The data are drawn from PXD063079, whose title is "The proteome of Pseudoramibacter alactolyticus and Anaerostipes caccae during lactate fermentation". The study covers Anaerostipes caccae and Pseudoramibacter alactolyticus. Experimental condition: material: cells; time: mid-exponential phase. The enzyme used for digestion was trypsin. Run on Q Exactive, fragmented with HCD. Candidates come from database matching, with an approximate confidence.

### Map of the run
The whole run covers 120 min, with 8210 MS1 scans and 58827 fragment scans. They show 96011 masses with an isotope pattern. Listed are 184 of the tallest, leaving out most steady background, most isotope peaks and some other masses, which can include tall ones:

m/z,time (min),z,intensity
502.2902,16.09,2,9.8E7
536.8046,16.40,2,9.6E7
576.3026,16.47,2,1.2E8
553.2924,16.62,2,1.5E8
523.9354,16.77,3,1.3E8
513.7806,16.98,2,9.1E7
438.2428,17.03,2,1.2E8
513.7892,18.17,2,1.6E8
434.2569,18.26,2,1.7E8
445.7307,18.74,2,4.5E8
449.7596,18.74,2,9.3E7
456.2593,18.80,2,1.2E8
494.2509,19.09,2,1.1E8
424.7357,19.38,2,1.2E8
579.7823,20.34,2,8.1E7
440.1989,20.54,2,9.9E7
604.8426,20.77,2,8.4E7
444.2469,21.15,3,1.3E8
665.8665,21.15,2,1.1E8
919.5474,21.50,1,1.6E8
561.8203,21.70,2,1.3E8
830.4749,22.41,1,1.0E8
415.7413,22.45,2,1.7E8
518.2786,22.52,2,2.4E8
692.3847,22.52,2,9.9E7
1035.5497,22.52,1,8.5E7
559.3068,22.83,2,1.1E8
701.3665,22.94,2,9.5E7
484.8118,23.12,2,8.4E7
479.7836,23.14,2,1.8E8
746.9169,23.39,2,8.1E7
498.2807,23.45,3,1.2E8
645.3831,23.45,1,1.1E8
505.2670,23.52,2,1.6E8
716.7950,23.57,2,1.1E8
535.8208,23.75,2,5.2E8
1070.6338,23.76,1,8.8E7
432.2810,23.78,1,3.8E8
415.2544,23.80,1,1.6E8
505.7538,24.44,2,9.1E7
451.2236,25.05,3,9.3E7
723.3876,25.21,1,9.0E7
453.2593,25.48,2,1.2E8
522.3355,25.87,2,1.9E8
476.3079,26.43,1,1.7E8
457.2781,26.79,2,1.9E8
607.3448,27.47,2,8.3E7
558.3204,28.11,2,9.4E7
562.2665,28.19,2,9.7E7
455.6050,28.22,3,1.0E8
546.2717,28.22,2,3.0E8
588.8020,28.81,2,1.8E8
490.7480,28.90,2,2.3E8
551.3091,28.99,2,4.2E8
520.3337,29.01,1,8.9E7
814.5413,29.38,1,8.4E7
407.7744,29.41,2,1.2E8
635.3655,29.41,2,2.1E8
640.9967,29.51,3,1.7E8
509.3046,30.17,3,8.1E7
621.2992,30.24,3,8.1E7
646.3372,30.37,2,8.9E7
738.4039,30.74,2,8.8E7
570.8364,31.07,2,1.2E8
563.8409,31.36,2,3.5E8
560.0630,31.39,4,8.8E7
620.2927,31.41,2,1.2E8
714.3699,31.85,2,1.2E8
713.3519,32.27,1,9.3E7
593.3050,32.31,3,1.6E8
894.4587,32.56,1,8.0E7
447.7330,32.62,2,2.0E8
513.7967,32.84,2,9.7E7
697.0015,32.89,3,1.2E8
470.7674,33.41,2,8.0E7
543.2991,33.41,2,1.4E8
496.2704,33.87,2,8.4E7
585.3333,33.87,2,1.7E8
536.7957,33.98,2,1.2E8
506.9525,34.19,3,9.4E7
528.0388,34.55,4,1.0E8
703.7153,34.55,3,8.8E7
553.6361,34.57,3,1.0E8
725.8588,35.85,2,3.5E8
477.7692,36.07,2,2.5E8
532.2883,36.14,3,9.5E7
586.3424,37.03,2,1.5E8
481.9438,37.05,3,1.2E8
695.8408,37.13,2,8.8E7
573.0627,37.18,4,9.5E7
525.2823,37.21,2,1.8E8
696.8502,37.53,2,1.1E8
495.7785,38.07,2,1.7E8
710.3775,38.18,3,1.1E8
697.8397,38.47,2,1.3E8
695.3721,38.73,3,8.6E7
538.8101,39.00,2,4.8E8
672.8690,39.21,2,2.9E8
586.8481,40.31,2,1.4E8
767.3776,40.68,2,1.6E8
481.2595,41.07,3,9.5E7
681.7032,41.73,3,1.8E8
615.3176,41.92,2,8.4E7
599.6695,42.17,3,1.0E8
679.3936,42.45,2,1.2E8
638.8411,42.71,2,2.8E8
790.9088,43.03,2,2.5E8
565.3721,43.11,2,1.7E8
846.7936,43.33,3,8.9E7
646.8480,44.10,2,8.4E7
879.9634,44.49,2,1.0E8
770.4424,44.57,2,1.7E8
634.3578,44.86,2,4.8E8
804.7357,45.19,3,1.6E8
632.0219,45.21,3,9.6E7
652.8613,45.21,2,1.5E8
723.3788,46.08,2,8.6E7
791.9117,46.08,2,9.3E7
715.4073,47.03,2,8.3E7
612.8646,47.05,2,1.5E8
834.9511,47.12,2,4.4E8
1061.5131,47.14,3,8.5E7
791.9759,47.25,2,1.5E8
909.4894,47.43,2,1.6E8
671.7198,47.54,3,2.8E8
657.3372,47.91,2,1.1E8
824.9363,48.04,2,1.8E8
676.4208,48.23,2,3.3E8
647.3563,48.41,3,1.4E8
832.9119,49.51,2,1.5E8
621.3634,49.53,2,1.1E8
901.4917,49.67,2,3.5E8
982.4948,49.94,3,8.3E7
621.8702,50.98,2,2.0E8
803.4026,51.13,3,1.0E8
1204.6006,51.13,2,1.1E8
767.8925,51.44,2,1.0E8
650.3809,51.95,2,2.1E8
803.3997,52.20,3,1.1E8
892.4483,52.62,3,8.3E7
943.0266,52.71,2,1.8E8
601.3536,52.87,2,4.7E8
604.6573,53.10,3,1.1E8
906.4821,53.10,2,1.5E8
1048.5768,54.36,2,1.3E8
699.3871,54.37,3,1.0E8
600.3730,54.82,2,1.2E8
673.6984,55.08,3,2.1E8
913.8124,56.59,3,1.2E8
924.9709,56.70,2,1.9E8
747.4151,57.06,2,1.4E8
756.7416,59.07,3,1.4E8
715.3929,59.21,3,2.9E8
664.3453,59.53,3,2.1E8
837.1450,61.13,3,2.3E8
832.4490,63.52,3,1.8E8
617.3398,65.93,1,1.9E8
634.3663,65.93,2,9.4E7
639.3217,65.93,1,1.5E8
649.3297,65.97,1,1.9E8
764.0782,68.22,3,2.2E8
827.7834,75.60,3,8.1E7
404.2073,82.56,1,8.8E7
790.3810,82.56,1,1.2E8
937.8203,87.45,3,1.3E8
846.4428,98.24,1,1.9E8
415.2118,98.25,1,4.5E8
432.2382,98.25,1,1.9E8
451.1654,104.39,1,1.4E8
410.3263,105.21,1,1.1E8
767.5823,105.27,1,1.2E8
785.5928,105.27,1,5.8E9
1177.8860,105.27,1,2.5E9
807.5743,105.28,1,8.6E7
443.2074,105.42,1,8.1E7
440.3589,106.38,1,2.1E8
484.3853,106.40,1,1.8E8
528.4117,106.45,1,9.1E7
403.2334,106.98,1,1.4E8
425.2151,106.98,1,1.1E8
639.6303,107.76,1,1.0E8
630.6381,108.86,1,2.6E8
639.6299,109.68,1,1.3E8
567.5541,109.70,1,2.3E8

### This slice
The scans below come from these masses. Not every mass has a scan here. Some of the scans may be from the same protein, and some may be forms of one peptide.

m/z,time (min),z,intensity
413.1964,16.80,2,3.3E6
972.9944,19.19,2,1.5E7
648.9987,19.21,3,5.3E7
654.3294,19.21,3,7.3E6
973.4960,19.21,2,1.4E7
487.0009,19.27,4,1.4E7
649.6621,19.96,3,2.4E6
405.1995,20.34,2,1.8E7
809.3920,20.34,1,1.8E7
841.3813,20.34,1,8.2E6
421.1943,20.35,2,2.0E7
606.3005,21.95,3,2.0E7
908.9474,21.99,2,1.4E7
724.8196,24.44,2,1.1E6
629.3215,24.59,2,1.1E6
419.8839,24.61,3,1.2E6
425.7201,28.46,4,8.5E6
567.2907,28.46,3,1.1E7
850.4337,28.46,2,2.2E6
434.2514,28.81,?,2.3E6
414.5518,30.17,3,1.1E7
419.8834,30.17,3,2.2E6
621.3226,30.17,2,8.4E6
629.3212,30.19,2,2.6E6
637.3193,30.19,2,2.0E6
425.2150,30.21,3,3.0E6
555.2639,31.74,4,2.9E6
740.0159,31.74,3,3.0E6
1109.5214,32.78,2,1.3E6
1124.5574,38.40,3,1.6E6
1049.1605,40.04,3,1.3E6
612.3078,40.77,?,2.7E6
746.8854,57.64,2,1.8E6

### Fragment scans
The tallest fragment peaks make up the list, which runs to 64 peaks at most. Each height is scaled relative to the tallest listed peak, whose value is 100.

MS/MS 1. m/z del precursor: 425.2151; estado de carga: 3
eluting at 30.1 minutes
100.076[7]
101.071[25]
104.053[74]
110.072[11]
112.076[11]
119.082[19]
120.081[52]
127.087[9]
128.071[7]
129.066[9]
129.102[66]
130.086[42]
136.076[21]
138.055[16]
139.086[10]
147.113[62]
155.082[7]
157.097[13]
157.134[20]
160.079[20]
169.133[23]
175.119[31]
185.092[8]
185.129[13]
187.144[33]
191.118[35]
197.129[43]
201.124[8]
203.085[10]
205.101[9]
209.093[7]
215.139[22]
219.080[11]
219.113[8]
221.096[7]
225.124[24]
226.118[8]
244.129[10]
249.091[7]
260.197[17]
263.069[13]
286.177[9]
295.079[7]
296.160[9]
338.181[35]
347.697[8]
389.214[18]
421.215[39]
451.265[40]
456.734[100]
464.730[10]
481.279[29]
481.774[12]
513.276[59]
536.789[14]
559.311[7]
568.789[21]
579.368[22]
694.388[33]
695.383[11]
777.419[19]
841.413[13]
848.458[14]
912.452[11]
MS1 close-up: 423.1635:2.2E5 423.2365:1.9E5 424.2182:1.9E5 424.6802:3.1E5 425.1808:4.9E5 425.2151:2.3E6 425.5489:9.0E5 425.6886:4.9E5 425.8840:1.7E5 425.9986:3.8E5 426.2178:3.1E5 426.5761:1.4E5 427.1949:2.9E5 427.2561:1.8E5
Explained peaks:
- y1 +R, 175.119
- y2 +Y, 338.181
- y3 +I, 451.265
- y4 +K, 579.368
- y5 +D, 694.388
- y5²⁺, 347.697
- y6²⁺ +M(+15.99), 421.215
- y7 +A, 912.452
- y7²⁺, 456.734
- y8²⁺ +L, 513.276
- b2 +M(+15.99)T, 249.091
- y6-CH4SO²⁺, 389.214
- y7-CH4SO, 848.458
- y8-CH4SO²⁺, 481.279
- b2-CH4SO, 185.092
- a2, 221.096
- TLA internal, 286.177
- imm. M, 104.053
- imm. Y, 136.076
Leading candidate: M(+15.99)TLAM(+15.99)DKIYR (confidence 0.99)
Source protein: Glycolate oxidase, subunit GlcD (ANACAC_01353, B0MCR1, Anaerostipes caccae)

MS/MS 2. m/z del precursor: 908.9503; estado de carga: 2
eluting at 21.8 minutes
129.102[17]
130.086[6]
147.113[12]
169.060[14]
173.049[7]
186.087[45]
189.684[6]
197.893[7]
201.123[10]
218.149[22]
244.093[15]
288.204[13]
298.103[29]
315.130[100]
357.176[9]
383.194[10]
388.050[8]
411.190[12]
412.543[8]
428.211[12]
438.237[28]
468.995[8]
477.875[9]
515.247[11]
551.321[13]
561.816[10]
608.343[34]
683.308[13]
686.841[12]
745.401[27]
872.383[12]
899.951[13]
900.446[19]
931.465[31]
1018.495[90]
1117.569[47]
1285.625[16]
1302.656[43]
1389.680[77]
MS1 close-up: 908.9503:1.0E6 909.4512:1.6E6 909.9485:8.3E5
Explained peaks:
- y1 +K, 147.113
- y2 +A, 218.149
- y4 +GY, 438.237
- y5 +I, 551.321
- y6 +G, 608.343
- y7 +H, 745.401
- y9 +GE, 931.465
- y10 +S, 1018.495
- y11 +V, 1117.569
- y13 +GQ, 1302.656
- y14 +S, 1389.680
- b2 +AN, 186.087
- b3 +E, 315.130
- b4 +L, 428.211
- b5 +S, 515.247
- y1-H2O, 129.102
- y1-NH3, 130.086
- y2-NH3, 201.123
- y13-NH3, 1285.625
- y14-NH3²⁺, 686.841
- b2-NH3, 169.060
- b3-NH3, 298.103
- b4-NH3, 411.190
- b7-NH3, 683.308
- prec-H2O²⁺, 899.951
- prec-NH3²⁺, 900.446
- NE internal, 244.093
- NEL internal, 357.176
Leading candidate: ANELSGQVSGEHGIGYAK (confidence 0.99)
Source protein: Glycolate oxidase, subunit GlcD (ANACAC_01353, B0MCR1, Anaerostipes caccae)

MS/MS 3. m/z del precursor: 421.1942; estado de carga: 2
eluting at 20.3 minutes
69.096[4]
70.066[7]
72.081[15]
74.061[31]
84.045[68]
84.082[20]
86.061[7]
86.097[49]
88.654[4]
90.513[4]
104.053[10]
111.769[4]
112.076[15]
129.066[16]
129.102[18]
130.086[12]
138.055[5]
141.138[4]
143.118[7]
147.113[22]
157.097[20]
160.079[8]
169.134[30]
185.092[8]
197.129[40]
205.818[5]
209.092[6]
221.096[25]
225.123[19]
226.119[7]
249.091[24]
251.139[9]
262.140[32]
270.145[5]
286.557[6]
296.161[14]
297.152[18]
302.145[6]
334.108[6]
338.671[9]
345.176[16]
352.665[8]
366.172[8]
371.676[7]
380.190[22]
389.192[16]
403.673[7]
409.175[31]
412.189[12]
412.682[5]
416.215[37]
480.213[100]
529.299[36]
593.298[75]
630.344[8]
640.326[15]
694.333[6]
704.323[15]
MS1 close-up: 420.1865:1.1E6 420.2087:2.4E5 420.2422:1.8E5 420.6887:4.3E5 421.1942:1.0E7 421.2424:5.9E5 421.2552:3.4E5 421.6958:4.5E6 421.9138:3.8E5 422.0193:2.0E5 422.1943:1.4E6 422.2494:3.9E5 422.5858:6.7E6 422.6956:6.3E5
Against scan 1, this peptide measures about 432.25 Da lighter. Shared peaks include scan 1's b2. Shifted by that mass, divided by the ion's charge: that scan's y4 to 147.113 (y1 here), y5 to 262.140 (y2 here), y7 to 480.213 (y4 here), y8²⁺ to 297.152 (y5²⁺ here).
Explained peaks:
- y1 +K, 147.113
- y2 +D, 262.140
- y3 +M(+15.99), 409.175
- y4 +A, 480.213
- y5 +L, 593.298
- y5²⁺, 297.152
- b2 +M(+15.99)T, 249.091
- y1-H2O, 129.102
- y1-NH3, 130.086
- y3-CH4SO, 345.176
- y4-CH4SO, 416.215
- y5-CH4SO, 529.299
- y6-CH4SO, 630.344
- y6-H2O²⁺, 338.671
- b2-CH4SO, 185.092
- a2, 221.096
- prec-CH4SO²⁺, 389.192
- prec-H2O²⁺, 412.189
- prec-NH3²⁺, 412.682
- AM(+15.99)D internal, 334.108
- imm. T, 74.061
- imm. K-NH3, 84.082
- imm. L/I, 86.097
- imm. M, 104.053
Leading candidate: M(+15.99)TLAM(+15.99)DK (confidence 0.99)
Source protein: Glycolate oxidase, subunit GlcD (ANACAC_01353, B0MCR1, Anaerostipes caccae)

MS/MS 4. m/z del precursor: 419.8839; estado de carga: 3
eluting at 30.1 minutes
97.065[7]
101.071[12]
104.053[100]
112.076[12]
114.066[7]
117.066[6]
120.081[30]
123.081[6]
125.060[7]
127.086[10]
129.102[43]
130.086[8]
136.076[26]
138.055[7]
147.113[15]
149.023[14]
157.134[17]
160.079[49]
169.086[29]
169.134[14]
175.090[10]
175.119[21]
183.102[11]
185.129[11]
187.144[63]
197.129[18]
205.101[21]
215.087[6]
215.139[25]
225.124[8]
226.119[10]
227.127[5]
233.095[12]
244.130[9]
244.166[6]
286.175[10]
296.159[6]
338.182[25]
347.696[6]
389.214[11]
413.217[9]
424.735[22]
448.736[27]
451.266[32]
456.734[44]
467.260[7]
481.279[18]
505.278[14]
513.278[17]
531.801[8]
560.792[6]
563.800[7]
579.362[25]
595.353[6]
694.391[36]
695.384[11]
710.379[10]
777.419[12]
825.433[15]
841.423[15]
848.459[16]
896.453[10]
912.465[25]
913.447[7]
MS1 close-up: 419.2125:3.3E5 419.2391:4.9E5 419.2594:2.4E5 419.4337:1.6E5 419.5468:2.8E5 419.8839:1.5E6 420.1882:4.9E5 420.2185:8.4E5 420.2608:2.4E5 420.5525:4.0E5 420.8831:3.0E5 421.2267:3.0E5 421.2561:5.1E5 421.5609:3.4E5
Compared with scan 1, the neutral mass is about 15.99 Da lighter. Shared peaks include that scan's y2, y3, y4, y5, y5²⁺, y7, y7²⁺ and y8²⁺. Moved by the same mass: scan 1's b2 to 233.095.
Explained peaks:
- y1 +R, 175.119
- y2 +Y, 338.182
- y3 +I, 451.266
- y4 +K, 579.362
- y5 +D, 694.391
- y5²⁺, 347.696
- y6 +M(+15.99), 841.423
- y7 +A, 912.465
- y7²⁺, 456.734
- y8²⁺ +L, 513.278
- y9²⁺ +T, 563.800
- b2 +MT, 233.095
- y7-CH4SO, 848.459
- y7-CH4SO²⁺, 424.735
- y8-CH4SO²⁺, 481.279
- y9-CH4SO²⁺, 531.801
- b2-H2O, 215.087
- a2, 205.101
- TLA internal, 286.175
- imm. M, 104.053
- imm. Y, 136.076
Leading candidate: MTLAM(+15.99)DKIYR (confidence 0.99)
Source protein: Glycolate oxidase, subunit GlcD (ANACAC_01353, B0MCR1, Anaerostipes caccae)

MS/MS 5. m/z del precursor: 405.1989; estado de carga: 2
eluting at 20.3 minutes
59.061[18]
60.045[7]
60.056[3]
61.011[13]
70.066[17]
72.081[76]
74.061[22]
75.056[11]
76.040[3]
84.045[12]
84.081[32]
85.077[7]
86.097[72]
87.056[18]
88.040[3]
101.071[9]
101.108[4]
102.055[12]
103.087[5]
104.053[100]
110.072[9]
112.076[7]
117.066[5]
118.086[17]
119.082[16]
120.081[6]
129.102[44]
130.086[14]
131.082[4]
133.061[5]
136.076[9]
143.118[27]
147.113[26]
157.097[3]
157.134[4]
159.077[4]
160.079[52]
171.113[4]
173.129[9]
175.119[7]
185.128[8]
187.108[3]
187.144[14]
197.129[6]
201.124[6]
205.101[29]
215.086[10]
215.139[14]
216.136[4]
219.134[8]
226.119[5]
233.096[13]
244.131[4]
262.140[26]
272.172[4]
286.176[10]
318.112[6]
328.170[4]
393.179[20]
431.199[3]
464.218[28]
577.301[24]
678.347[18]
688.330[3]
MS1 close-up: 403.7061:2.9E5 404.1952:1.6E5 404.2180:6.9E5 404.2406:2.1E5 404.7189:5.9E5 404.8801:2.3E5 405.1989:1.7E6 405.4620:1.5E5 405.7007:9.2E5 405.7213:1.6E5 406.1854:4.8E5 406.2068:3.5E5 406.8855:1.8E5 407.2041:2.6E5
Relative to scan 4, this peptide measures about 448.25 Da lighter. The peaks in common include that scan's b2. Moved by the same mass: scan 4's y6 to 393.179 (y3 here), y7 to 464.218 (y4 here).
Explained peaks:
- y1 +K, 147.113
- y2 +D, 262.140
- y3 +M, 393.179
- y4 +A, 464.218
- y5 +L, 577.301
- y6 +T, 678.347
- b2 +MT, 233.096
- y1-H2O, 129.102
- y1-NH3, 130.086
- y2-H2O, 244.131
- b2-H2O, 215.086
- b3-H2O, 328.170
- a2, 205.101
- TLA internal, 286.176
- AMD internal, 318.112
- LAMD internal, 431.199
- imm. T, 74.061
- imm. K-NH3, 84.081
- imm. L/I, 86.097
- imm. D, 88.040
- imm. K, 101.108
- imm. M, 104.053
Leading candidate: MTLAMDK (confidence 0.99)
Source protein: Glycolate oxidase, subunit GlcD (ANACAC_01353, B0MCR1, Anaerostipes caccae)

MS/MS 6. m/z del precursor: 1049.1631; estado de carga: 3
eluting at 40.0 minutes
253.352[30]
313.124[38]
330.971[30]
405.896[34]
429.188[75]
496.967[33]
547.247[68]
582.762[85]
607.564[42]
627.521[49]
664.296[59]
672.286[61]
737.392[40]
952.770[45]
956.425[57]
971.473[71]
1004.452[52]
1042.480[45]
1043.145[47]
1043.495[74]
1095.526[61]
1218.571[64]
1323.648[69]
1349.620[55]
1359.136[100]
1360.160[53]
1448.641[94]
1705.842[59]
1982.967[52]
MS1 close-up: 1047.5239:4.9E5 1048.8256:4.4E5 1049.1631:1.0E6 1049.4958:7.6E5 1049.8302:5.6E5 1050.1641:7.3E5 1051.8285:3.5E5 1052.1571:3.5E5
Explained peaks: no ion series assigned
Leading candidate: unassigned

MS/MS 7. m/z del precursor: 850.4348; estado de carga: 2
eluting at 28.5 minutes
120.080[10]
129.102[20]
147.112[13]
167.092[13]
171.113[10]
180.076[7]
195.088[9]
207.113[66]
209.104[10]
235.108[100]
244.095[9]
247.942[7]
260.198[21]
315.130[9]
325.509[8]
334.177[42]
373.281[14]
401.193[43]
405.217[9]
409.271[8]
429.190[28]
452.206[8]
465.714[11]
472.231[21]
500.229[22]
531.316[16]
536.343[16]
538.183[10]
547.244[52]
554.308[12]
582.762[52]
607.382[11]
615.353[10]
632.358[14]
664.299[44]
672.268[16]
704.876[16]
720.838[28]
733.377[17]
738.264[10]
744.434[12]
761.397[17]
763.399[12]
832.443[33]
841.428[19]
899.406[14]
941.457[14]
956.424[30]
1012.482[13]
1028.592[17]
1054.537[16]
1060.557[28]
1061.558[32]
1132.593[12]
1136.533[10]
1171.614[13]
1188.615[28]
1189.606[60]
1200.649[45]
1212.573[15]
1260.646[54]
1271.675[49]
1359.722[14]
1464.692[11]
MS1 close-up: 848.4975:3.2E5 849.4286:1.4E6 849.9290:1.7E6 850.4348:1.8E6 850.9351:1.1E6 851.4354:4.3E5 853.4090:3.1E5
Explained peaks:
- y1 +K, 147.112
- y2 +L, 260.198
- y3 +I, 373.281
- y4 +Y, 536.343
- y5 +A, 607.382
- y6 +H, 744.434
- y9 +GNL, 1028.592
- y11 +GD, 1200.649
- y12 +A, 1271.675
- y13²⁺ +H, 704.876
- y14²⁺ +G, 733.377
- b2 +SF, 235.108
- b4 +GH, 429.190
- b5 +A, 500.229
- b7 +GD, 672.268
- b10 +GNL, 956.424
- b11²⁺ +H, 547.244
- b12²⁺ +A, 582.762
- b13²⁺ +Y, 664.299
- b14²⁺ +I, 720.838
- y1-H2O, 129.102
- a2, 207.113
- a4, 401.193
- a5, 472.231
- prec-H2O²⁺, 841.428
- GH-CO internal, 167.092
- GH internal, 195.088
- HA internal, 209.104
- AGD internal, 244.095
- imm. F, 120.080
Leading candidate: SFGHAGDGNLHAYILK (confidence 0.99)
Source protein: Glycolate oxidase, subunit GlcD (ANACAC_01353, B0MCR1, Anaerostipes caccae)

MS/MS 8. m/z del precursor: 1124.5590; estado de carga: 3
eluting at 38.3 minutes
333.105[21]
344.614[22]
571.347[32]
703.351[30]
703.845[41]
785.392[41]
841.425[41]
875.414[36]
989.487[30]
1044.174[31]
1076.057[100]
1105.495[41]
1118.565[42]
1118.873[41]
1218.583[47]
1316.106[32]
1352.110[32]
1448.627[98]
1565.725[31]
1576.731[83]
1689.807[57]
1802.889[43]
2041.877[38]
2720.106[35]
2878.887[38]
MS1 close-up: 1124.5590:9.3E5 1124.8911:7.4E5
Explained peaks:
- y8, 1105.495
- y9 +L, 1218.583
- y11 +DD, 1448.627
- y12 +K, 1576.731
- y13 +L, 1689.807
- y14 +I, 1802.889
- b14²⁺, 703.351
- b16²⁺ +YI, 841.425
Leading candidate: IKSFGHAGDGNLHAYILKDDLTEEQWQER at M+1 (confidence 0.85); or IKSFGHAGDGN(+0.98)LHAYILKDDLTEEQWQER (confidence 0.05)
Either deamidation, or the instrument picked a heavier isotope.
Source protein: Glycolate oxidase, subunit GlcD (ANACAC_01353, B0MCR1, Anaerostipes caccae)

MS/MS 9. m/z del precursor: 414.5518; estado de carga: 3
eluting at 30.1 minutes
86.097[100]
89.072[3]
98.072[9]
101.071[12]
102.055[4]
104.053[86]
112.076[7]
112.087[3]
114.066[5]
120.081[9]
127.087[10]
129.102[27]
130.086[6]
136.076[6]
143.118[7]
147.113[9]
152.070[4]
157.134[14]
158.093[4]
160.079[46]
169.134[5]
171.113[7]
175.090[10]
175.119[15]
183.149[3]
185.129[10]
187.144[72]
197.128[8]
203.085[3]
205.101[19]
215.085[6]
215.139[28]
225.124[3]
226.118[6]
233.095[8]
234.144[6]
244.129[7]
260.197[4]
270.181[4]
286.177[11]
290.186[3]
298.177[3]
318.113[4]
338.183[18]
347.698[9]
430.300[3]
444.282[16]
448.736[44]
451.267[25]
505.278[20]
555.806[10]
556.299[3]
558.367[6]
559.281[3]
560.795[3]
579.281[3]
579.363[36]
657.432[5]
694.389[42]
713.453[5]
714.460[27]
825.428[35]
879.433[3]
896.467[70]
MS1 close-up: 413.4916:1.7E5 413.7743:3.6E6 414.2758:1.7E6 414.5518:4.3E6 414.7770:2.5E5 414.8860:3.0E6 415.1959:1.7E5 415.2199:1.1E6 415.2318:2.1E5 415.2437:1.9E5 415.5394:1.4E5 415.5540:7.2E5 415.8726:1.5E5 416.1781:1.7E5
Against scan 4, the neutral mass is about 16.00 Da lighter. Shared peaks include scan 4's b2, y1, y2, y3, y4, y5 and y5²⁺. Moved by the same mass, divided by the ion's charge: scan 4's y6 to 825.428, y7 to 896.467, y7²⁺ to 448.736, y8²⁺ to 505.278, y9²⁺ to 555.806.
Explained peaks:
- y1 +R, 175.119
- y2 +Y, 338.183
- y3 +I, 451.267
- y4 +K, 579.363
- y4²⁺, 290.186
- y5 +D, 694.389
- y5²⁺, 347.698
- y6 +M, 825.428
- y7 +A, 896.467
- y7²⁺, 448.736
- y8²⁺ +L, 505.278
- y9²⁺ +T, 555.806
- b2 +MT, 233.095
- y1-NH3, 158.093
- y7-NH3, 879.433
- b2-H2O, 215.085
- a2, 205.101
- LA-CO internal, 157.134
- AM-CO internal, 175.090
- LA internal, 185.129
- TL-CO internal, 187.144
- TL-H2O internal, 197.128
- AM internal, 203.085
- TL internal, 215.139
- DK internal, 244.129
- TLA internal, 286.177
- AMD internal, 318.113
- imm. L/I, 86.097
- imm. M, 104.053
- imm. R-NH3, 112.087
- imm. Y, 136.076
Leading candidate: MTLAMDKIYR (confidence 0.99)
Source protein: Glycolate oxidase, subunit GlcD (ANACAC_01353, B0MCR1, Anaerostipes caccae)

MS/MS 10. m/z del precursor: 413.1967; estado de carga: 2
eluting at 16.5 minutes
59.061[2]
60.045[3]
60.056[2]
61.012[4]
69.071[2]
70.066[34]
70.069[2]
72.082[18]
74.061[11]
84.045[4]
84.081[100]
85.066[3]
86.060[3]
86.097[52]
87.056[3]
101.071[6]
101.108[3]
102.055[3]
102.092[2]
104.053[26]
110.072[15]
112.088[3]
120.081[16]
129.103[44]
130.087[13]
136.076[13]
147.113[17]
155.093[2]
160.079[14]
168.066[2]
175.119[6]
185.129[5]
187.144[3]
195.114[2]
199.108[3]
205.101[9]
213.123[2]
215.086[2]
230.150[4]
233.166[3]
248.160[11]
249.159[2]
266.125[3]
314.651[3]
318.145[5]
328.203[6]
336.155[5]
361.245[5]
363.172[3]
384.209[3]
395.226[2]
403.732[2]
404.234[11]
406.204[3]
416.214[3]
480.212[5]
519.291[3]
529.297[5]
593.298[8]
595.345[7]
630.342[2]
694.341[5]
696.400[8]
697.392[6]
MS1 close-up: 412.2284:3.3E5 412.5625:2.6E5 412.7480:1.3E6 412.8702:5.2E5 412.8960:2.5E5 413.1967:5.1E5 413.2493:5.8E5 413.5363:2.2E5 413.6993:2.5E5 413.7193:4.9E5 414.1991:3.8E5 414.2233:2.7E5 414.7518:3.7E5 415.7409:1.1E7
Relative to scan 3, the neutral mass is about 16.00 Da lighter. The peaks in common include that scan's y1, y4 and y5.
Explained peaks:
- y1 +K, 147.113
- y4 +AM(+15.99)D, 480.212
- y5 +L, 593.298
- y6 +T, 694.341
- y1-H2O, 129.103
- y1-NH3, 130.087
- y4-CH4SO, 416.214
- y5-CH4SO, 529.297
- y6-CH4SO, 630.342
- b2-H2O, 215.086
- a2, 205.101
- imm. T, 74.061
- imm. K-NH3, 84.081
- imm. L/I, 86.097
- imm. K, 101.108
- imm. M, 104.053
Leading candidate: MTLAM(+15.99)DK (confidence 0.99)
Source protein: Glycolate oxidase, subunit GlcD (ANACAC_01353, B0MCR1, Anaerostipes caccae)

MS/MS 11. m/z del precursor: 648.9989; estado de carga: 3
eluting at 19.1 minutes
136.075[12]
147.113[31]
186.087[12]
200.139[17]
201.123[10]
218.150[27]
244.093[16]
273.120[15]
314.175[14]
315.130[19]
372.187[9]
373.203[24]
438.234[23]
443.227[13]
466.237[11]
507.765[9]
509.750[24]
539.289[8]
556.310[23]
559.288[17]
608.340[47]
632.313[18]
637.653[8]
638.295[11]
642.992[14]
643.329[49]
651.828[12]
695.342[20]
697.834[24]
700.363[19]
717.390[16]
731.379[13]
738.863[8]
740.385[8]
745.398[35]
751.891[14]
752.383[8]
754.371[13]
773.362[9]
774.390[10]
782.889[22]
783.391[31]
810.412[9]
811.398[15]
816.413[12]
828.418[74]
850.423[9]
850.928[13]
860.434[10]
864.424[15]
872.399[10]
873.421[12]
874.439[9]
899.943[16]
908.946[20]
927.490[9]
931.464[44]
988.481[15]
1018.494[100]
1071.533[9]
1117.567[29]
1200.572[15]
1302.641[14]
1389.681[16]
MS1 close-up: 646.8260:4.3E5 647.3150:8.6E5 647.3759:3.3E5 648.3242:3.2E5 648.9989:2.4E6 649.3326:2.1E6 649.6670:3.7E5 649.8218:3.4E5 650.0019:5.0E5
Against scan 2, the neutral mass is about 128.09 Da heavier. Recurring here: that scan's y4, y6, y7, y9, y10, y11, y13 and y14. Shifted by that mass: that scan's b3 to 443.227 (b4 here), b4 to 556.310 (b5 here), b5 to 643.329 (b6 here).
Explained peaks:
- y1 +K, 147.113
- y2 +A, 218.150
- y4 +GY, 438.234
- y6 +GI, 608.340
- y7 +H, 745.398
- y7²⁺, 373.203
- y8 +E, 874.439
- y9 +G, 931.464
- y9²⁺, 466.237
- y10 +S, 1018.494
- y10²⁺, 509.750
- y11 +V, 1117.567
- y11²⁺, 559.288
- y13 +GQ, 1302.641
- y13²⁺, 651.828
- y14 +S, 1389.681
- y14²⁺, 695.342
- y15²⁺ +L, 751.891
- y16²⁺ +E, 816.413
- y17²⁺ +N, 873.421
- y18²⁺ +A, 908.946
- b2 +KA, 200.139
- b4 +NE, 443.227
- b5 +L, 556.310
- b6 +S, 643.329
- b7 +G, 700.363
- b8 +Q, 828.418
- b9 +V, 927.490
- b10²⁺ +S, 507.765
- b11 +G, 1071.533
- b12 +E, 1200.572
- b14²⁺ +HG, 697.834
- b15²⁺ +I, 754.371
- b16²⁺ +G, 782.889
- b17²⁺ +Y, 864.424
- b18²⁺ +A, 899.943
- y2-NH3, 201.123
- b5-NH3, 539.289
- b8-H2O, 810.412
- b8-NH3, 811.398
- b16-NH3²⁺, 774.390
- prec-H2O³⁺, 642.992
- AN internal, 186.087
- NE internal, 244.093
- SGQ internal, 273.120
- ANE internal, 315.130
- SGQV internal, 372.187
- imm. Y, 136.075
- b16²⁺+i, 783.391
Leading candidate: KANELSGQVSGEHGIGYAK (confidence 0.99)
Source protein: Glycolate oxidase, subunit GlcD (ANACAC_01353, B0MCR1, Anaerostipes caccae)

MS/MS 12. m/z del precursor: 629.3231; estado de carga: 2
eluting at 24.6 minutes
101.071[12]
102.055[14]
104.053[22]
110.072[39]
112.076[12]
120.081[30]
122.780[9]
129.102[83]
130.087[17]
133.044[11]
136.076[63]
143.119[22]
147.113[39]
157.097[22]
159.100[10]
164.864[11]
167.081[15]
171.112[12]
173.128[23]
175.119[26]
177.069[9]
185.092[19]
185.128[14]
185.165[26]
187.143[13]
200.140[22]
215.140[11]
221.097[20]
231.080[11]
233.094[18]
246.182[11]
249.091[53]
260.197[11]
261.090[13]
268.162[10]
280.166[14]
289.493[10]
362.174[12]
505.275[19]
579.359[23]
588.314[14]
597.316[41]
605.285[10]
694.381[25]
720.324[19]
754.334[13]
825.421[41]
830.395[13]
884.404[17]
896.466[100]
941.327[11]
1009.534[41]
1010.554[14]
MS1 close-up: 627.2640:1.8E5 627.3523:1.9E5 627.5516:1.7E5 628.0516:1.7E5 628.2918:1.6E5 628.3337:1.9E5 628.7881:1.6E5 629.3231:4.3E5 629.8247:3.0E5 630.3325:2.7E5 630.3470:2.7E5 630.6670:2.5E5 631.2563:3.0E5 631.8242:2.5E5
The same neutral mass as scan 4, in a different charge state, but 6 min earlier. A modification may sit on another residue here, which would move the fragments between the two sites. Recurring here: scan 4's y1, y4 and y5.
Explained peaks:
- y1 +R, 175.119
- y4 +KIY, 579.359
- y5 +D, 694.381
- y6 +M, 825.421
- y7 +A, 896.466
- y8 +L, 1009.534
- y8²⁺, 505.275
- b2 +M(+15.99)T, 249.091
- b3 +L, 362.174
- b2-CH4SO, 185.092
- b2-H2O, 231.080
- a2, 221.097
- prec-CH4SO²⁺, 597.316
- imm. M, 104.053
- imm. Y, 136.076
Leading candidate: M(+15.99)TLAMDKIYR (confidence 0.99)
Source protein: Glycolate oxidase, subunit GlcD (ANACAC_01353, B0MCR1, Anaerostipes caccae)

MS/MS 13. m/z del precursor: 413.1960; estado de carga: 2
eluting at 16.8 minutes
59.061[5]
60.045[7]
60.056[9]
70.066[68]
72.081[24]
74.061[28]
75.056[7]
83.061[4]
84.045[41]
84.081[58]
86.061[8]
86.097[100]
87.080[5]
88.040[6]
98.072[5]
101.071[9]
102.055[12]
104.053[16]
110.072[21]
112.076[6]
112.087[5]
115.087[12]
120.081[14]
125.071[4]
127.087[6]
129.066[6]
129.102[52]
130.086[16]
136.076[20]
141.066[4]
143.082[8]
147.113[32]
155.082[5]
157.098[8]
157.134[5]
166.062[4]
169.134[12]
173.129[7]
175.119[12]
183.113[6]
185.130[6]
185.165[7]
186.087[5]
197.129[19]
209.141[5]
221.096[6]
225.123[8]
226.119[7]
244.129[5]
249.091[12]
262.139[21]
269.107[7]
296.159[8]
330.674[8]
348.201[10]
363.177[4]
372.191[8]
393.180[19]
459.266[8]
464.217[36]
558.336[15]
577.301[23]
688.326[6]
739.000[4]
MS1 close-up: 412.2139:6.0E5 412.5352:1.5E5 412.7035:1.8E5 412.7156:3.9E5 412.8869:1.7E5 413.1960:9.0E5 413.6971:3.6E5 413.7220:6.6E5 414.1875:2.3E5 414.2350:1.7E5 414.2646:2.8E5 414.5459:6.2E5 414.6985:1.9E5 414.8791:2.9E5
Compared with scan 3, the neutral mass is about 16.00 Da lighter. The peaks in common include scan 3's b2, y1 and y2. Moved by the same mass: that scan's y3 to 393.180, y4 to 464.217, y5 to 577.301.
Explained peaks:
- y1 +K, 147.113
- y2 +D, 262.139
- y3 +M, 393.180
- y4 +A, 464.217
- y5 +L, 577.301
- b2 +M(+15.99)T, 249.091
- y1-H2O, 129.102
- y1-NH3, 130.086
- y2-H2O, 244.129
- y6-H2O²⁺, 330.674
- a2, 221.096
- imm. T, 74.061
- imm. K-NH3, 84.081
- imm. L/I, 86.097
- imm. D, 88.040
- imm. M, 104.053
Leading candidate: M(+15.99)TLAMDK (confidence 0.99)
Source protein: Glycolate oxidase, subunit GlcD (ANACAC_01353, B0MCR1, Anaerostipes caccae)

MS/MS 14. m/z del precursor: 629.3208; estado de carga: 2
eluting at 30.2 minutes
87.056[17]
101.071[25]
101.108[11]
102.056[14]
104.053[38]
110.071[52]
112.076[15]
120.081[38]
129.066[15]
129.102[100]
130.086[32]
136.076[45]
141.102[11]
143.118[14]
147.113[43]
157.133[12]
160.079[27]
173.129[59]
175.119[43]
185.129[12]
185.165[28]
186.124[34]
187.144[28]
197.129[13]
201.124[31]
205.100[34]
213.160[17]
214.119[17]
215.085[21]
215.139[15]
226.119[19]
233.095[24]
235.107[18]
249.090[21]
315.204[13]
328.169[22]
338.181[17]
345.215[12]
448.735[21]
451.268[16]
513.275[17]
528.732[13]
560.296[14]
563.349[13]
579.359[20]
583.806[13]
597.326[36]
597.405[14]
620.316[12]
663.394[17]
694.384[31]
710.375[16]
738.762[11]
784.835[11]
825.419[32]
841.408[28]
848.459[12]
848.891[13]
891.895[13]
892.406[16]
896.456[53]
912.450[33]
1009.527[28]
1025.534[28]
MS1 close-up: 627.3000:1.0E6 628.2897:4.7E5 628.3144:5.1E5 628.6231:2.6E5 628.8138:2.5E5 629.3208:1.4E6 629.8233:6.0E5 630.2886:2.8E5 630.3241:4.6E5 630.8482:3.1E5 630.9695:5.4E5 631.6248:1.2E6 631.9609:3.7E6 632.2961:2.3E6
The same neutral mass as scan 4, in a different charge state and at about the same time. Shared peaks include scan 4's y1, y2, y3, y4, y5, y6, y7 and y8²⁺.
Explained peaks:
- y1 +R, 175.119
- y2 +Y, 338.181
- y3 +I, 451.268
- y4 +K, 579.359
- y5 +D, 694.384
- y6 +M(+15.99), 841.408
- y7 +A, 912.450
- y8 +L, 1025.534
- y8²⁺, 513.275
- b2 +MT, 233.095
- y7-CH4SO, 848.459
- b2-H2O, 215.085
- b3-H2O, 328.169
- a2, 205.100
- prec-H2O²⁺, 620.316
- imm. K, 101.108
- imm. M, 104.053
- imm. Y, 136.076
Leading candidate: MTLAM(+15.99)DKIYR (confidence 0.99)
Source protein: Glycolate oxidase, subunit GlcD (ANACAC_01353, B0MCR1, Anaerostipes caccae)

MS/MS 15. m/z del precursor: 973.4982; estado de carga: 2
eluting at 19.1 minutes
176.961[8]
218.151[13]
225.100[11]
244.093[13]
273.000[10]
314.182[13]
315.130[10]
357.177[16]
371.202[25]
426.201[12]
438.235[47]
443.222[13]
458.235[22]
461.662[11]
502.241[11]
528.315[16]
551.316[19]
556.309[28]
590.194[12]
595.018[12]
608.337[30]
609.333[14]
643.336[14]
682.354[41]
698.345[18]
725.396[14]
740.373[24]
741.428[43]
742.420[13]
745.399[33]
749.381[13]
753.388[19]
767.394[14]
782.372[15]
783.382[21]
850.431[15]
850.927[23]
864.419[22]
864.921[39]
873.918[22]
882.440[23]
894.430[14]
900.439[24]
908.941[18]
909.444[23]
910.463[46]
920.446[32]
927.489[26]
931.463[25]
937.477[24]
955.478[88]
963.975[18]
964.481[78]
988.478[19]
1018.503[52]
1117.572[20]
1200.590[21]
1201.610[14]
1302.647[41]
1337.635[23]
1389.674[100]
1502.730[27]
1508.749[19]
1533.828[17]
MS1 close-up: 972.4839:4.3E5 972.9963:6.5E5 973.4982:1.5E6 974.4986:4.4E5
Explained peaks:
- y2 +AK, 218.151
- y4 +GY, 438.235
- y5 +I, 551.316
- y6 +G, 608.337
- y7 +H, 745.399
- y9 +GE, 931.463
- y10 +S, 1018.503
- y11 +V, 1117.572
- y13 +GQ, 1302.647
- y14 +S, 1389.674
- y15 +L, 1502.730
- y18²⁺ +ANE, 908.941
- b3 +KAN, 314.182
- b4 +E, 443.222
- b5 +L, 556.309
- b6 +S, 643.336
- b9 +GQV, 927.489
- b12 +SGE, 1200.590
- b13 +H, 1337.635
- b17²⁺, 864.419
- y17-NH3²⁺, 864.921
- y18-NH3²⁺, 900.439
- b4-NH3, 426.201
- b7-H2O, 682.354
- b9-NH3, 910.463
- a5, 528.315
- prec-H2O²⁺, 963.975
- prec-NH3²⁺, 964.481
- NE internal, 244.093
- ANE internal, 315.130
- NEL internal, 357.177
- y18²⁺+i, 909.444
Leading candidate: KANELSGQVSGEHGIGYAK at M+1 (confidence 0.99)
Source protein: Glycolate oxidase, subunit GlcD (ANACAC_01353, B0MCR1, Anaerostipes caccae)

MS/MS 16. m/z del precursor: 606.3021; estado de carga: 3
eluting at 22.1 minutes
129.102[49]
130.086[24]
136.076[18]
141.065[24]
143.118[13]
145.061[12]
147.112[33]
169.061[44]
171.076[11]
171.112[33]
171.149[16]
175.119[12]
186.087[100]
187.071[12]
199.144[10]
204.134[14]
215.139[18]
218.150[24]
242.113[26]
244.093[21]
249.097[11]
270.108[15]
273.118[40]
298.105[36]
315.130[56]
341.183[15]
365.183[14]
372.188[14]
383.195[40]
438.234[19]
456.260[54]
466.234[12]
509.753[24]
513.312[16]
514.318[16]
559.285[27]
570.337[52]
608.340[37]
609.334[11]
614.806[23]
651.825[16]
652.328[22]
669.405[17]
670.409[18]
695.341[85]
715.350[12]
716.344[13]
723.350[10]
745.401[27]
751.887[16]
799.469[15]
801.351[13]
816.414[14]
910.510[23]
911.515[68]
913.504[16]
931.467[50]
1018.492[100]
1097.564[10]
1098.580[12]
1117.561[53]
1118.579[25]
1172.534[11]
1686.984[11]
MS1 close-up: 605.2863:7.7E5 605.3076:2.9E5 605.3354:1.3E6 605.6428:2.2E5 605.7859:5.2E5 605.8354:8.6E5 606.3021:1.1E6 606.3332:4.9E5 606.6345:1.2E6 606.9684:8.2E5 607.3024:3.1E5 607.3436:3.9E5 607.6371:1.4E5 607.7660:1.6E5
The same neutral mass as scan 2, at another charge and at about the same time. Shared peaks include scan 2's y1, y2, y4, y6, y7, y9, y10 and y11.
Explained peaks:
- y1 +K, 147.112
- y2 +A, 218.150
- y4 +GY, 438.234
- y6 +GI, 608.340
- y7 +H, 745.401
- y9 +GE, 931.467
- y9²⁺, 466.234
- y10 +S, 1018.492
- y10²⁺, 509.753
- y11 +V, 1117.561
- y11²⁺, 559.285
- y13²⁺ +GQ, 651.825
- y14²⁺ +S, 695.341
- y15²⁺ +L, 751.887
- y16²⁺ +E, 816.414
- b2 +AN, 186.087
- b3 +E, 315.130
- y1-H2O, 129.102
- y1-NH3, 130.086
- y12-NH3²⁺, 614.806
- b2-NH3, 169.061
- b3-NH3, 298.105
- GI-CO internal, 143.118
- SG internal, 145.061
- GI internal, 171.112
- GE internal, 187.071
- NE internal, 244.093
- SGQ internal, 273.118
- SGQV internal, 372.188
- imm. Y, 136.076
- y13²⁺+i, 652.328
Leading candidate: ANELSGQVSGEHGIGYAK (confidence 0.99)
Source protein: Glycolate oxidase, subunit GlcD (ANACAC_01353, B0MCR1, Anaerostipes caccae)

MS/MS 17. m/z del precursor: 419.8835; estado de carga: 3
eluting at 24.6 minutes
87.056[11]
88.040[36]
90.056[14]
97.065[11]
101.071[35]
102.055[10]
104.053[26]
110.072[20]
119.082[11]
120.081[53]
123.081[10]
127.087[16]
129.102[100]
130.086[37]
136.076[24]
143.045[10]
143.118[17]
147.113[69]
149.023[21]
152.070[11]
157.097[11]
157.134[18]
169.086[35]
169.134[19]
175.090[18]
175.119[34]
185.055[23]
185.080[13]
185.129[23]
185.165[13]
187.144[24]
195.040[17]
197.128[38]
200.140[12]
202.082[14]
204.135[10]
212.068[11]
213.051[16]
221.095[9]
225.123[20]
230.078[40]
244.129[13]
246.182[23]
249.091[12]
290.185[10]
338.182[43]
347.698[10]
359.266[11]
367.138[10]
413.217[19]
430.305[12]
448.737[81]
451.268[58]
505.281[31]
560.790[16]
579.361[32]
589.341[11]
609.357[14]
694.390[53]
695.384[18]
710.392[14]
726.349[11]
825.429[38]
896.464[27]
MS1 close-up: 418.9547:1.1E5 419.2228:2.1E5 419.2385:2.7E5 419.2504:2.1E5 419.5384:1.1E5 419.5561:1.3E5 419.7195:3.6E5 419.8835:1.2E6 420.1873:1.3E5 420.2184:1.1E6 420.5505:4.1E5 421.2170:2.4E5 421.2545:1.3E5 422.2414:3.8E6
Same precursor as scan 4, but 6 min earlier. A modification may sit on another residue here, which would move the fragments between the two sites. Shared peaks include scan 4's y1, y2, y3, y4, y5 and y5²⁺.
Explained peaks:
- y1 +R, 175.119
- y2 +Y, 338.182
- y3 +I, 451.268
- y4 +K, 579.361
- y4²⁺, 290.185
- y5 +D, 694.390
- y5²⁺, 347.698
- y6 +M, 825.429
- y6²⁺, 413.217
- y7 +A, 896.464
- y7²⁺, 448.737
- y8²⁺ +L, 505.281
- b2 +M(+15.99)T, 249.091
- a2, 221.095
- imm. D, 88.040
- imm. M, 104.053
- imm. Y, 136.076
Leading candidate: M(+15.99)TLAMDKIYR (confidence 0.99)
Source protein: Glycolate oxidase, subunit GlcD (ANACAC_01353, B0MCR1, Anaerostipes caccae)

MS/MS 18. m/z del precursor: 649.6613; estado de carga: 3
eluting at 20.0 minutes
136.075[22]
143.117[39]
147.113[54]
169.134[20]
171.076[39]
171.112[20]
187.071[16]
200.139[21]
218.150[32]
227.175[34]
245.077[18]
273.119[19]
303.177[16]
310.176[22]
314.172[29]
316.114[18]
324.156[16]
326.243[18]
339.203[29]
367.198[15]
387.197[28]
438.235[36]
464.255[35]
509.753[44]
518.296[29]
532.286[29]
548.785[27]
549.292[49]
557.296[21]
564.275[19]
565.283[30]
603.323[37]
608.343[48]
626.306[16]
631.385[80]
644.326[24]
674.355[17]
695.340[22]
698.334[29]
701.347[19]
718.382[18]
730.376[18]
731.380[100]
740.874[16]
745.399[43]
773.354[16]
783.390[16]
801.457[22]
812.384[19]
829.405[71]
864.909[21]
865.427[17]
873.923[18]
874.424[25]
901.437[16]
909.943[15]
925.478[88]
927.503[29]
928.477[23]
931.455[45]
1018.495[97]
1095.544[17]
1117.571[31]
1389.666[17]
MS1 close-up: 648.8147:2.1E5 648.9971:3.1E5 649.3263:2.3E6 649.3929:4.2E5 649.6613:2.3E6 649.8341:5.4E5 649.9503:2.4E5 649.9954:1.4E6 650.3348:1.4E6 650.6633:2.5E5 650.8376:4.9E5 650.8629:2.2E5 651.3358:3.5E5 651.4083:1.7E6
Explained peaks:
- y1 +K, 147.113
- y2 +A, 218.150
- y4 +GY, 438.235
- y6 +GI, 608.343
- y7 +H, 745.399
- y8 +E, 874.424
- y9 +G, 931.455
- y10 +S, 1018.495
- y10²⁺, 509.753
- y11 +V, 1117.571
- y14 +SGQ, 1389.666
- y14²⁺, 695.340
- y17²⁺ +N(+0.98)EL, 873.923
- b2 +KA, 200.139
- b5 +N(+0.98)EL, 557.296
- b6 +S, 644.326
- b7 +G, 701.347
- b8 +Q, 829.405
- b9 +V, 928.477
- b14²⁺, 698.334
- b16²⁺ +IG, 783.390
- b17²⁺ +Y, 864.909
- b6-H2O, 626.306
- b8-NH3, 812.384
- GI-CO internal, 143.117
- GI internal, 171.112
- AN(+0.98) internal, 187.071
- N(+0.98)E internal, 245.077
- SGQ internal, 273.119
- AN(+0.98)E internal, 316.114
- imm. Y, 136.075
Leading candidate: KAN(+0.98)ELSGQVSGEHGIGYAK at M+1 (confidence 0.90)
Source protein: Glycolate oxidase, subunit GlcD (ANACAC_01353, B0MCR1, Anaerostipes caccae)

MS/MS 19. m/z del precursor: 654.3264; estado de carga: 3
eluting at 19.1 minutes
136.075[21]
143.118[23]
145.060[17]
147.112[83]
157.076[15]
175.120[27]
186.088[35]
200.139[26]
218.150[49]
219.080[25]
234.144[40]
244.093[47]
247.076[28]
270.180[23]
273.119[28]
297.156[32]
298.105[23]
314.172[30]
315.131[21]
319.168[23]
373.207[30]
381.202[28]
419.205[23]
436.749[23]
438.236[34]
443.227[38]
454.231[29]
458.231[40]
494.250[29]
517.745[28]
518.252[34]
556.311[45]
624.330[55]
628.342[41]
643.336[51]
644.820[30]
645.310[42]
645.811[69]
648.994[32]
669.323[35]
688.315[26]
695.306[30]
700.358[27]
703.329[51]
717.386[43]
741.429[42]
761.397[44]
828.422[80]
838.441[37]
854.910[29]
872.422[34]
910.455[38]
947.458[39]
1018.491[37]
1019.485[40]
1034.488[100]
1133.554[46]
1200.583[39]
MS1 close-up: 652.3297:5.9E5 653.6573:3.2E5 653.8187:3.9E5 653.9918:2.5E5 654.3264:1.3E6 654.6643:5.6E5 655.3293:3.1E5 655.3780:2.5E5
Explained peaks: no ion series assigned
Leading candidate: unknown

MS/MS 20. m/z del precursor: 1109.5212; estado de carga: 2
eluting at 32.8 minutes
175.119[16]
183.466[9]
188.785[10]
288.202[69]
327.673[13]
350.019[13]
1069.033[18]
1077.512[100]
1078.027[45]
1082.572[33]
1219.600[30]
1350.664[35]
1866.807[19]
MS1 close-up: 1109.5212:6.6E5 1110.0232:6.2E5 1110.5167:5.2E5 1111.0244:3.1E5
Explained peaks:
- y1 +R, 175.119
- y2 +I, 288.202
- y9, 1082.572
- y10 +H, 1219.600
- y11 +M, 1350.664
- prec-CH4SO²⁺, 1077.512
Leading candidate: ISEM(+15.99)VEYMHNLHSEVDIR (confidence 0.80); or ISEMVEYM(+15.99)HNLHSEVDIR (confidence 0.05)
The doubt is over which residue is modified.
Source protein: Glycolate oxidase, subunit GlcD (ANACAC_01353, B0MCR1, Anaerostipes caccae)

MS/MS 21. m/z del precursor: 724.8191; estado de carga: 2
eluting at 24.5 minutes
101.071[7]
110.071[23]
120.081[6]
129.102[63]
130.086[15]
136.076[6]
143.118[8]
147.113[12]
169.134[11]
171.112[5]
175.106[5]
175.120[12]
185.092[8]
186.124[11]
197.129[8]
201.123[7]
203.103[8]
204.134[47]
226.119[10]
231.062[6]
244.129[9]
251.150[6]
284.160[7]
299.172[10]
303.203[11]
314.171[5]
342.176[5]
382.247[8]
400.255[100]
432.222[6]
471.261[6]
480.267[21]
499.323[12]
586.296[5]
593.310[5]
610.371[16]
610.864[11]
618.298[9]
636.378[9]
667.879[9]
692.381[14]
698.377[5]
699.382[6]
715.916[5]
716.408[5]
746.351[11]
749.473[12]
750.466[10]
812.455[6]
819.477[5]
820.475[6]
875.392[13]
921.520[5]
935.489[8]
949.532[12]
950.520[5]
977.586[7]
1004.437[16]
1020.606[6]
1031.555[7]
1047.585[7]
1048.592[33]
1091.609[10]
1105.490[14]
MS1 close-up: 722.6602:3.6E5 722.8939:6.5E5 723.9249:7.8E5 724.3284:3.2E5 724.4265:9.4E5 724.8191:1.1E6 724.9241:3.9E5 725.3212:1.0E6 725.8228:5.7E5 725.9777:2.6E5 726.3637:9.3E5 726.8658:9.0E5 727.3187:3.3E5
Explained peaks:
- y1 +R, 175.120
- y3 +QE, 432.222
- y4 +W, 618.298
- y5 +Q, 746.351
- y6 +E, 875.392
- y7 +E, 1004.437
- y8 +T, 1105.490
- b2 +DD, 231.062
- imm. Q, 101.071
Leading candidate: DDLTEEQWQER (confidence 0.90)
Source protein: Glycolate oxidase, subunit GlcD (ANACAC_01353, B0MCR1, Anaerostipes caccae)
Probably mixed in: LDKNNIIHVPVGK (2+), giving y1 147.113, y2 204.134, y3 303.203, y4 400.255, y5 499.323, y6 636.378, b6 698.377, b9 1047.585

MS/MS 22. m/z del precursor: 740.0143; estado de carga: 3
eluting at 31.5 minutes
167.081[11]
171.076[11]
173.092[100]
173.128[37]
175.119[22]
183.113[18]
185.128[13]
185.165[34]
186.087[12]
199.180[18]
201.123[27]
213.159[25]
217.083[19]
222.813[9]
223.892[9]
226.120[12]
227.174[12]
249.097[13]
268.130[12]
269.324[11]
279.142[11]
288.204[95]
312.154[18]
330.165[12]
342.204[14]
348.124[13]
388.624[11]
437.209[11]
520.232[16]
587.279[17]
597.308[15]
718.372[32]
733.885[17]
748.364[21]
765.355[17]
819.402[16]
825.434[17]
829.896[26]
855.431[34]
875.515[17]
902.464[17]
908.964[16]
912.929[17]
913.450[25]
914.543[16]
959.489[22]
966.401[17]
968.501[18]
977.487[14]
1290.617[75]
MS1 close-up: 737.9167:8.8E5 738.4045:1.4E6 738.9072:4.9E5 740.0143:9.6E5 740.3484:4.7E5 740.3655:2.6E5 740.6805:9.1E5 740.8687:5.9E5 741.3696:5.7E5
Explained peaks:
- y1 +R, 175.119
- y2 +I, 288.204
- y6, 718.372
- y7 +H, 855.431
- y8 +L, 968.501
- y12²⁺, 765.355
- y13²⁺ +E, 829.896
- b2 +IS, 201.123
- b3 +E, 330.165
- b2-H2O, 183.113
- b3-H2O, 312.154
- a2, 173.128
- SEM internal, 348.124
Leading candidate: ISEMVEYM(+15.99)HNLHSEVDIR (confidence 0.98)
Source protein: Glycolate oxidase, subunit GlcD (ANACAC_01353, B0MCR1, Anaerostipes caccae)

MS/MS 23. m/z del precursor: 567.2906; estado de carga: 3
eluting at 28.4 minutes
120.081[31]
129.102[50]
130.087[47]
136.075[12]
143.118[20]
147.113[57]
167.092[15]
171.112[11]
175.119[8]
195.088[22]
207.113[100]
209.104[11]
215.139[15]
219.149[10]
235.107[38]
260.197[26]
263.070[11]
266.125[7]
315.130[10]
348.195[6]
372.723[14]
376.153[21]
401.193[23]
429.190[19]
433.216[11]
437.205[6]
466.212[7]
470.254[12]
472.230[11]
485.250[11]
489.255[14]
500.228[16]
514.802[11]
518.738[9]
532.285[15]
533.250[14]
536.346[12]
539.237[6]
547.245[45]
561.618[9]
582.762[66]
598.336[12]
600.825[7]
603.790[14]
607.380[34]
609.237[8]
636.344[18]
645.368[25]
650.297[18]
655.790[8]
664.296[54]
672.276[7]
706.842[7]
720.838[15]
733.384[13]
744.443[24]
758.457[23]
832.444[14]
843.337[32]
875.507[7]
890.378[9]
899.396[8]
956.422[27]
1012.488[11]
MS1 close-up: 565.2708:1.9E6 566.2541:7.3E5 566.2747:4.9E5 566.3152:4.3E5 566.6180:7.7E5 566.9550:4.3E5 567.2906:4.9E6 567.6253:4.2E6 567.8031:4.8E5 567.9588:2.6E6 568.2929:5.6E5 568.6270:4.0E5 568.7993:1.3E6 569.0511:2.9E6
Same neutral mass as scan 7, at another charge and at about the same time. Recurring here: that scan's b13²⁺, b14²⁺, y1, y2, y4, y5, y6 and y14²⁺.
Explained peaks:
- y1 +K, 147.113
- y2 +L, 260.197
- y4 +YI, 536.346
- y5 +A, 607.380
- y6 +H, 744.443
- y6²⁺, 372.723
- y9²⁺ +GNL, 514.802
- y11²⁺ +GD, 600.825
- y12²⁺ +A, 636.344
- y13³⁺ +H, 470.254
- y14²⁺ +G, 733.384
- y14³⁺, 489.255
- b2 +SF, 235.107
- b4 +GH, 429.190
- b5 +A, 500.228
- b7 +GD, 672.276
- b9 +GN, 843.337
- b10 +L, 956.422
- b11²⁺ +H, 547.245
- b12²⁺ +A, 582.762
- b13²⁺ +Y, 664.296
- b14²⁺ +I, 720.838
- y1-H2O, 129.102
- y1-NH3, 130.087
- b6-H2O, 539.237
- b13-NH3²⁺, 655.790
- a2, 207.113
- a4, 401.193
- a5, 472.230
- prec-NH3³⁺, 561.618
- GH-CO internal, 167.092
- GH internal, 195.088
- HA internal, 209.104
- GHA internal, 266.125
- AYI internal, 348.195
- LHAY internal, 485.250
- imm. F, 120.081
- imm. Y, 136.075
Leading candidate: SFGHAGDGNLHAYILK (confidence 0.99)
Source protein: Glycolate oxidase, subunit GlcD (ANACAC_01353, B0MCR1, Anaerostipes caccae)

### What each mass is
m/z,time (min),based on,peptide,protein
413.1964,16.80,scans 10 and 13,M(+15.99)TLAMDK,"Glycolate oxidase, subunit GlcD (B0MCR1)"
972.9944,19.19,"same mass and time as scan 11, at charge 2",KANELSGQVSGEHGIGYAK,"Glycolate oxidase, subunit GlcD (B0MCR1)"
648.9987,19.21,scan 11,KANELSGQVSGEHGIGYAK,"Glycolate oxidase, subunit GlcD (B0MCR1)"
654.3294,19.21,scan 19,unassigned,-
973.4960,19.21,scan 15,KANELSGQVSGEHGIGYAK at M+1,"Glycolate oxidase, subunit GlcD (B0MCR1)"
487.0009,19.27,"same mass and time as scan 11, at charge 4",KANELSGQVSGEHGIGYAK,"Glycolate oxidase, subunit GlcD (B0MCR1)"
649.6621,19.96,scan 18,KAN(+0.98)ELSGQVSGEHGIGYAK at M+1,"Glycolate oxidase, subunit GlcD (B0MCR1)"
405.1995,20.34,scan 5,MTLAMDK,"Glycolate oxidase, subunit GlcD (B0MCR1)"
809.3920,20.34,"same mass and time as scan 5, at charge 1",MTLAMDK,"Glycolate oxidase, subunit GlcD (B0MCR1)"
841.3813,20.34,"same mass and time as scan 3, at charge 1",M(+15.99)TLAM(+15.99)DK,"Glycolate oxidase, subunit GlcD (B0MCR1)"
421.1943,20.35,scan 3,M(+15.99)TLAM(+15.99)DK,"Glycolate oxidase, subunit GlcD (B0MCR1)"
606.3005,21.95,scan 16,ANELSGQVSGEHGIGYAK,"Glycolate oxidase, subunit GlcD (B0MCR1)"
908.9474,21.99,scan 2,ANELSGQVSGEHGIGYAK,"Glycolate oxidase, subunit GlcD (B0MCR1)"
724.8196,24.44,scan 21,DDLTEEQWQER,"Glycolate oxidase, subunit GlcD (B0MCR1)"
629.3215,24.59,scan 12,M(+15.99)TLAMDKIYR,"Glycolate oxidase, subunit GlcD (B0MCR1)"
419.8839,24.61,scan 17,M(+15.99)TLAMDKIYR,"Glycolate oxidase, subunit GlcD (B0MCR1)"
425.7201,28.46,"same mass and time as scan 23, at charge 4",SFGHAGDGNLHAYILK,"Glycolate oxidase, subunit GlcD (B0MCR1)"
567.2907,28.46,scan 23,SFGHAGDGNLHAYILK,"Glycolate oxidase, subunit GlcD (B0MCR1)"
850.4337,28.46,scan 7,SFGHAGDGNLHAYILK,"Glycolate oxidase, subunit GlcD (B0MCR1)"
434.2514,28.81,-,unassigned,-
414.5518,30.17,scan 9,MTLAMDKIYR,"Glycolate oxidase, subunit GlcD (B0MCR1)"
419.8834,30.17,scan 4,MTLAM(+15.99)DKIYR,"Glycolate oxidase, subunit GlcD (B0MCR1)"
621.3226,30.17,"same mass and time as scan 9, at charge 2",MTLAMDKIYR,"Glycolate oxidase, subunit GlcD (B0MCR1)"
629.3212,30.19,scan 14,MTLAM(+15.99)DKIYR,"Glycolate oxidase, subunit GlcD (B0MCR1)"
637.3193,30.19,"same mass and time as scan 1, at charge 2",M(+15.99)TLAM(+15.99)DKIYR,"Glycolate oxidase, subunit GlcD (B0MCR1)"
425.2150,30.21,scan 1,M(+15.99)TLAM(+15.99)DKIYR,"Glycolate oxidase, subunit GlcD (B0MCR1)"
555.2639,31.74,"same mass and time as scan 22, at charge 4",ISEMVEYM(+15.99)HNLHSEVDIR,"Glycolate oxidase, subunit GlcD (B0MCR1)"
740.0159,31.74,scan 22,ISEMVEYM(+15.99)HNLHSEVDIR,"Glycolate oxidase, subunit GlcD (B0MCR1)"
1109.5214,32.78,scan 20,ISEM(+15.99)VEYMHNLHSEVDIR (site uncertain),"Glycolate oxidase, subunit GlcD (B0MCR1)"
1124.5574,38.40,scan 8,IKSFGHAGDGNLHAYILKDDLTEEQWQER at M+1,"Glycolate oxidase, subunit GlcD (B0MCR1)"
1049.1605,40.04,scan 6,unassigned,-
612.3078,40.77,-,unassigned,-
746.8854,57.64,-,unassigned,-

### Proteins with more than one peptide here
- Scans 1, 2, 3, 4, 5, 7, 8, 9, 10, 11, 12, 13, 14, 15, 16, 17, 18, 20, 21, 22 and 23: 8 peptides of Glycolate oxidase, subunit GlcD (ANACAC_01353, B0MCR1, Anaerostipes caccae). These scans cover residues 355-430 of its 467 residues.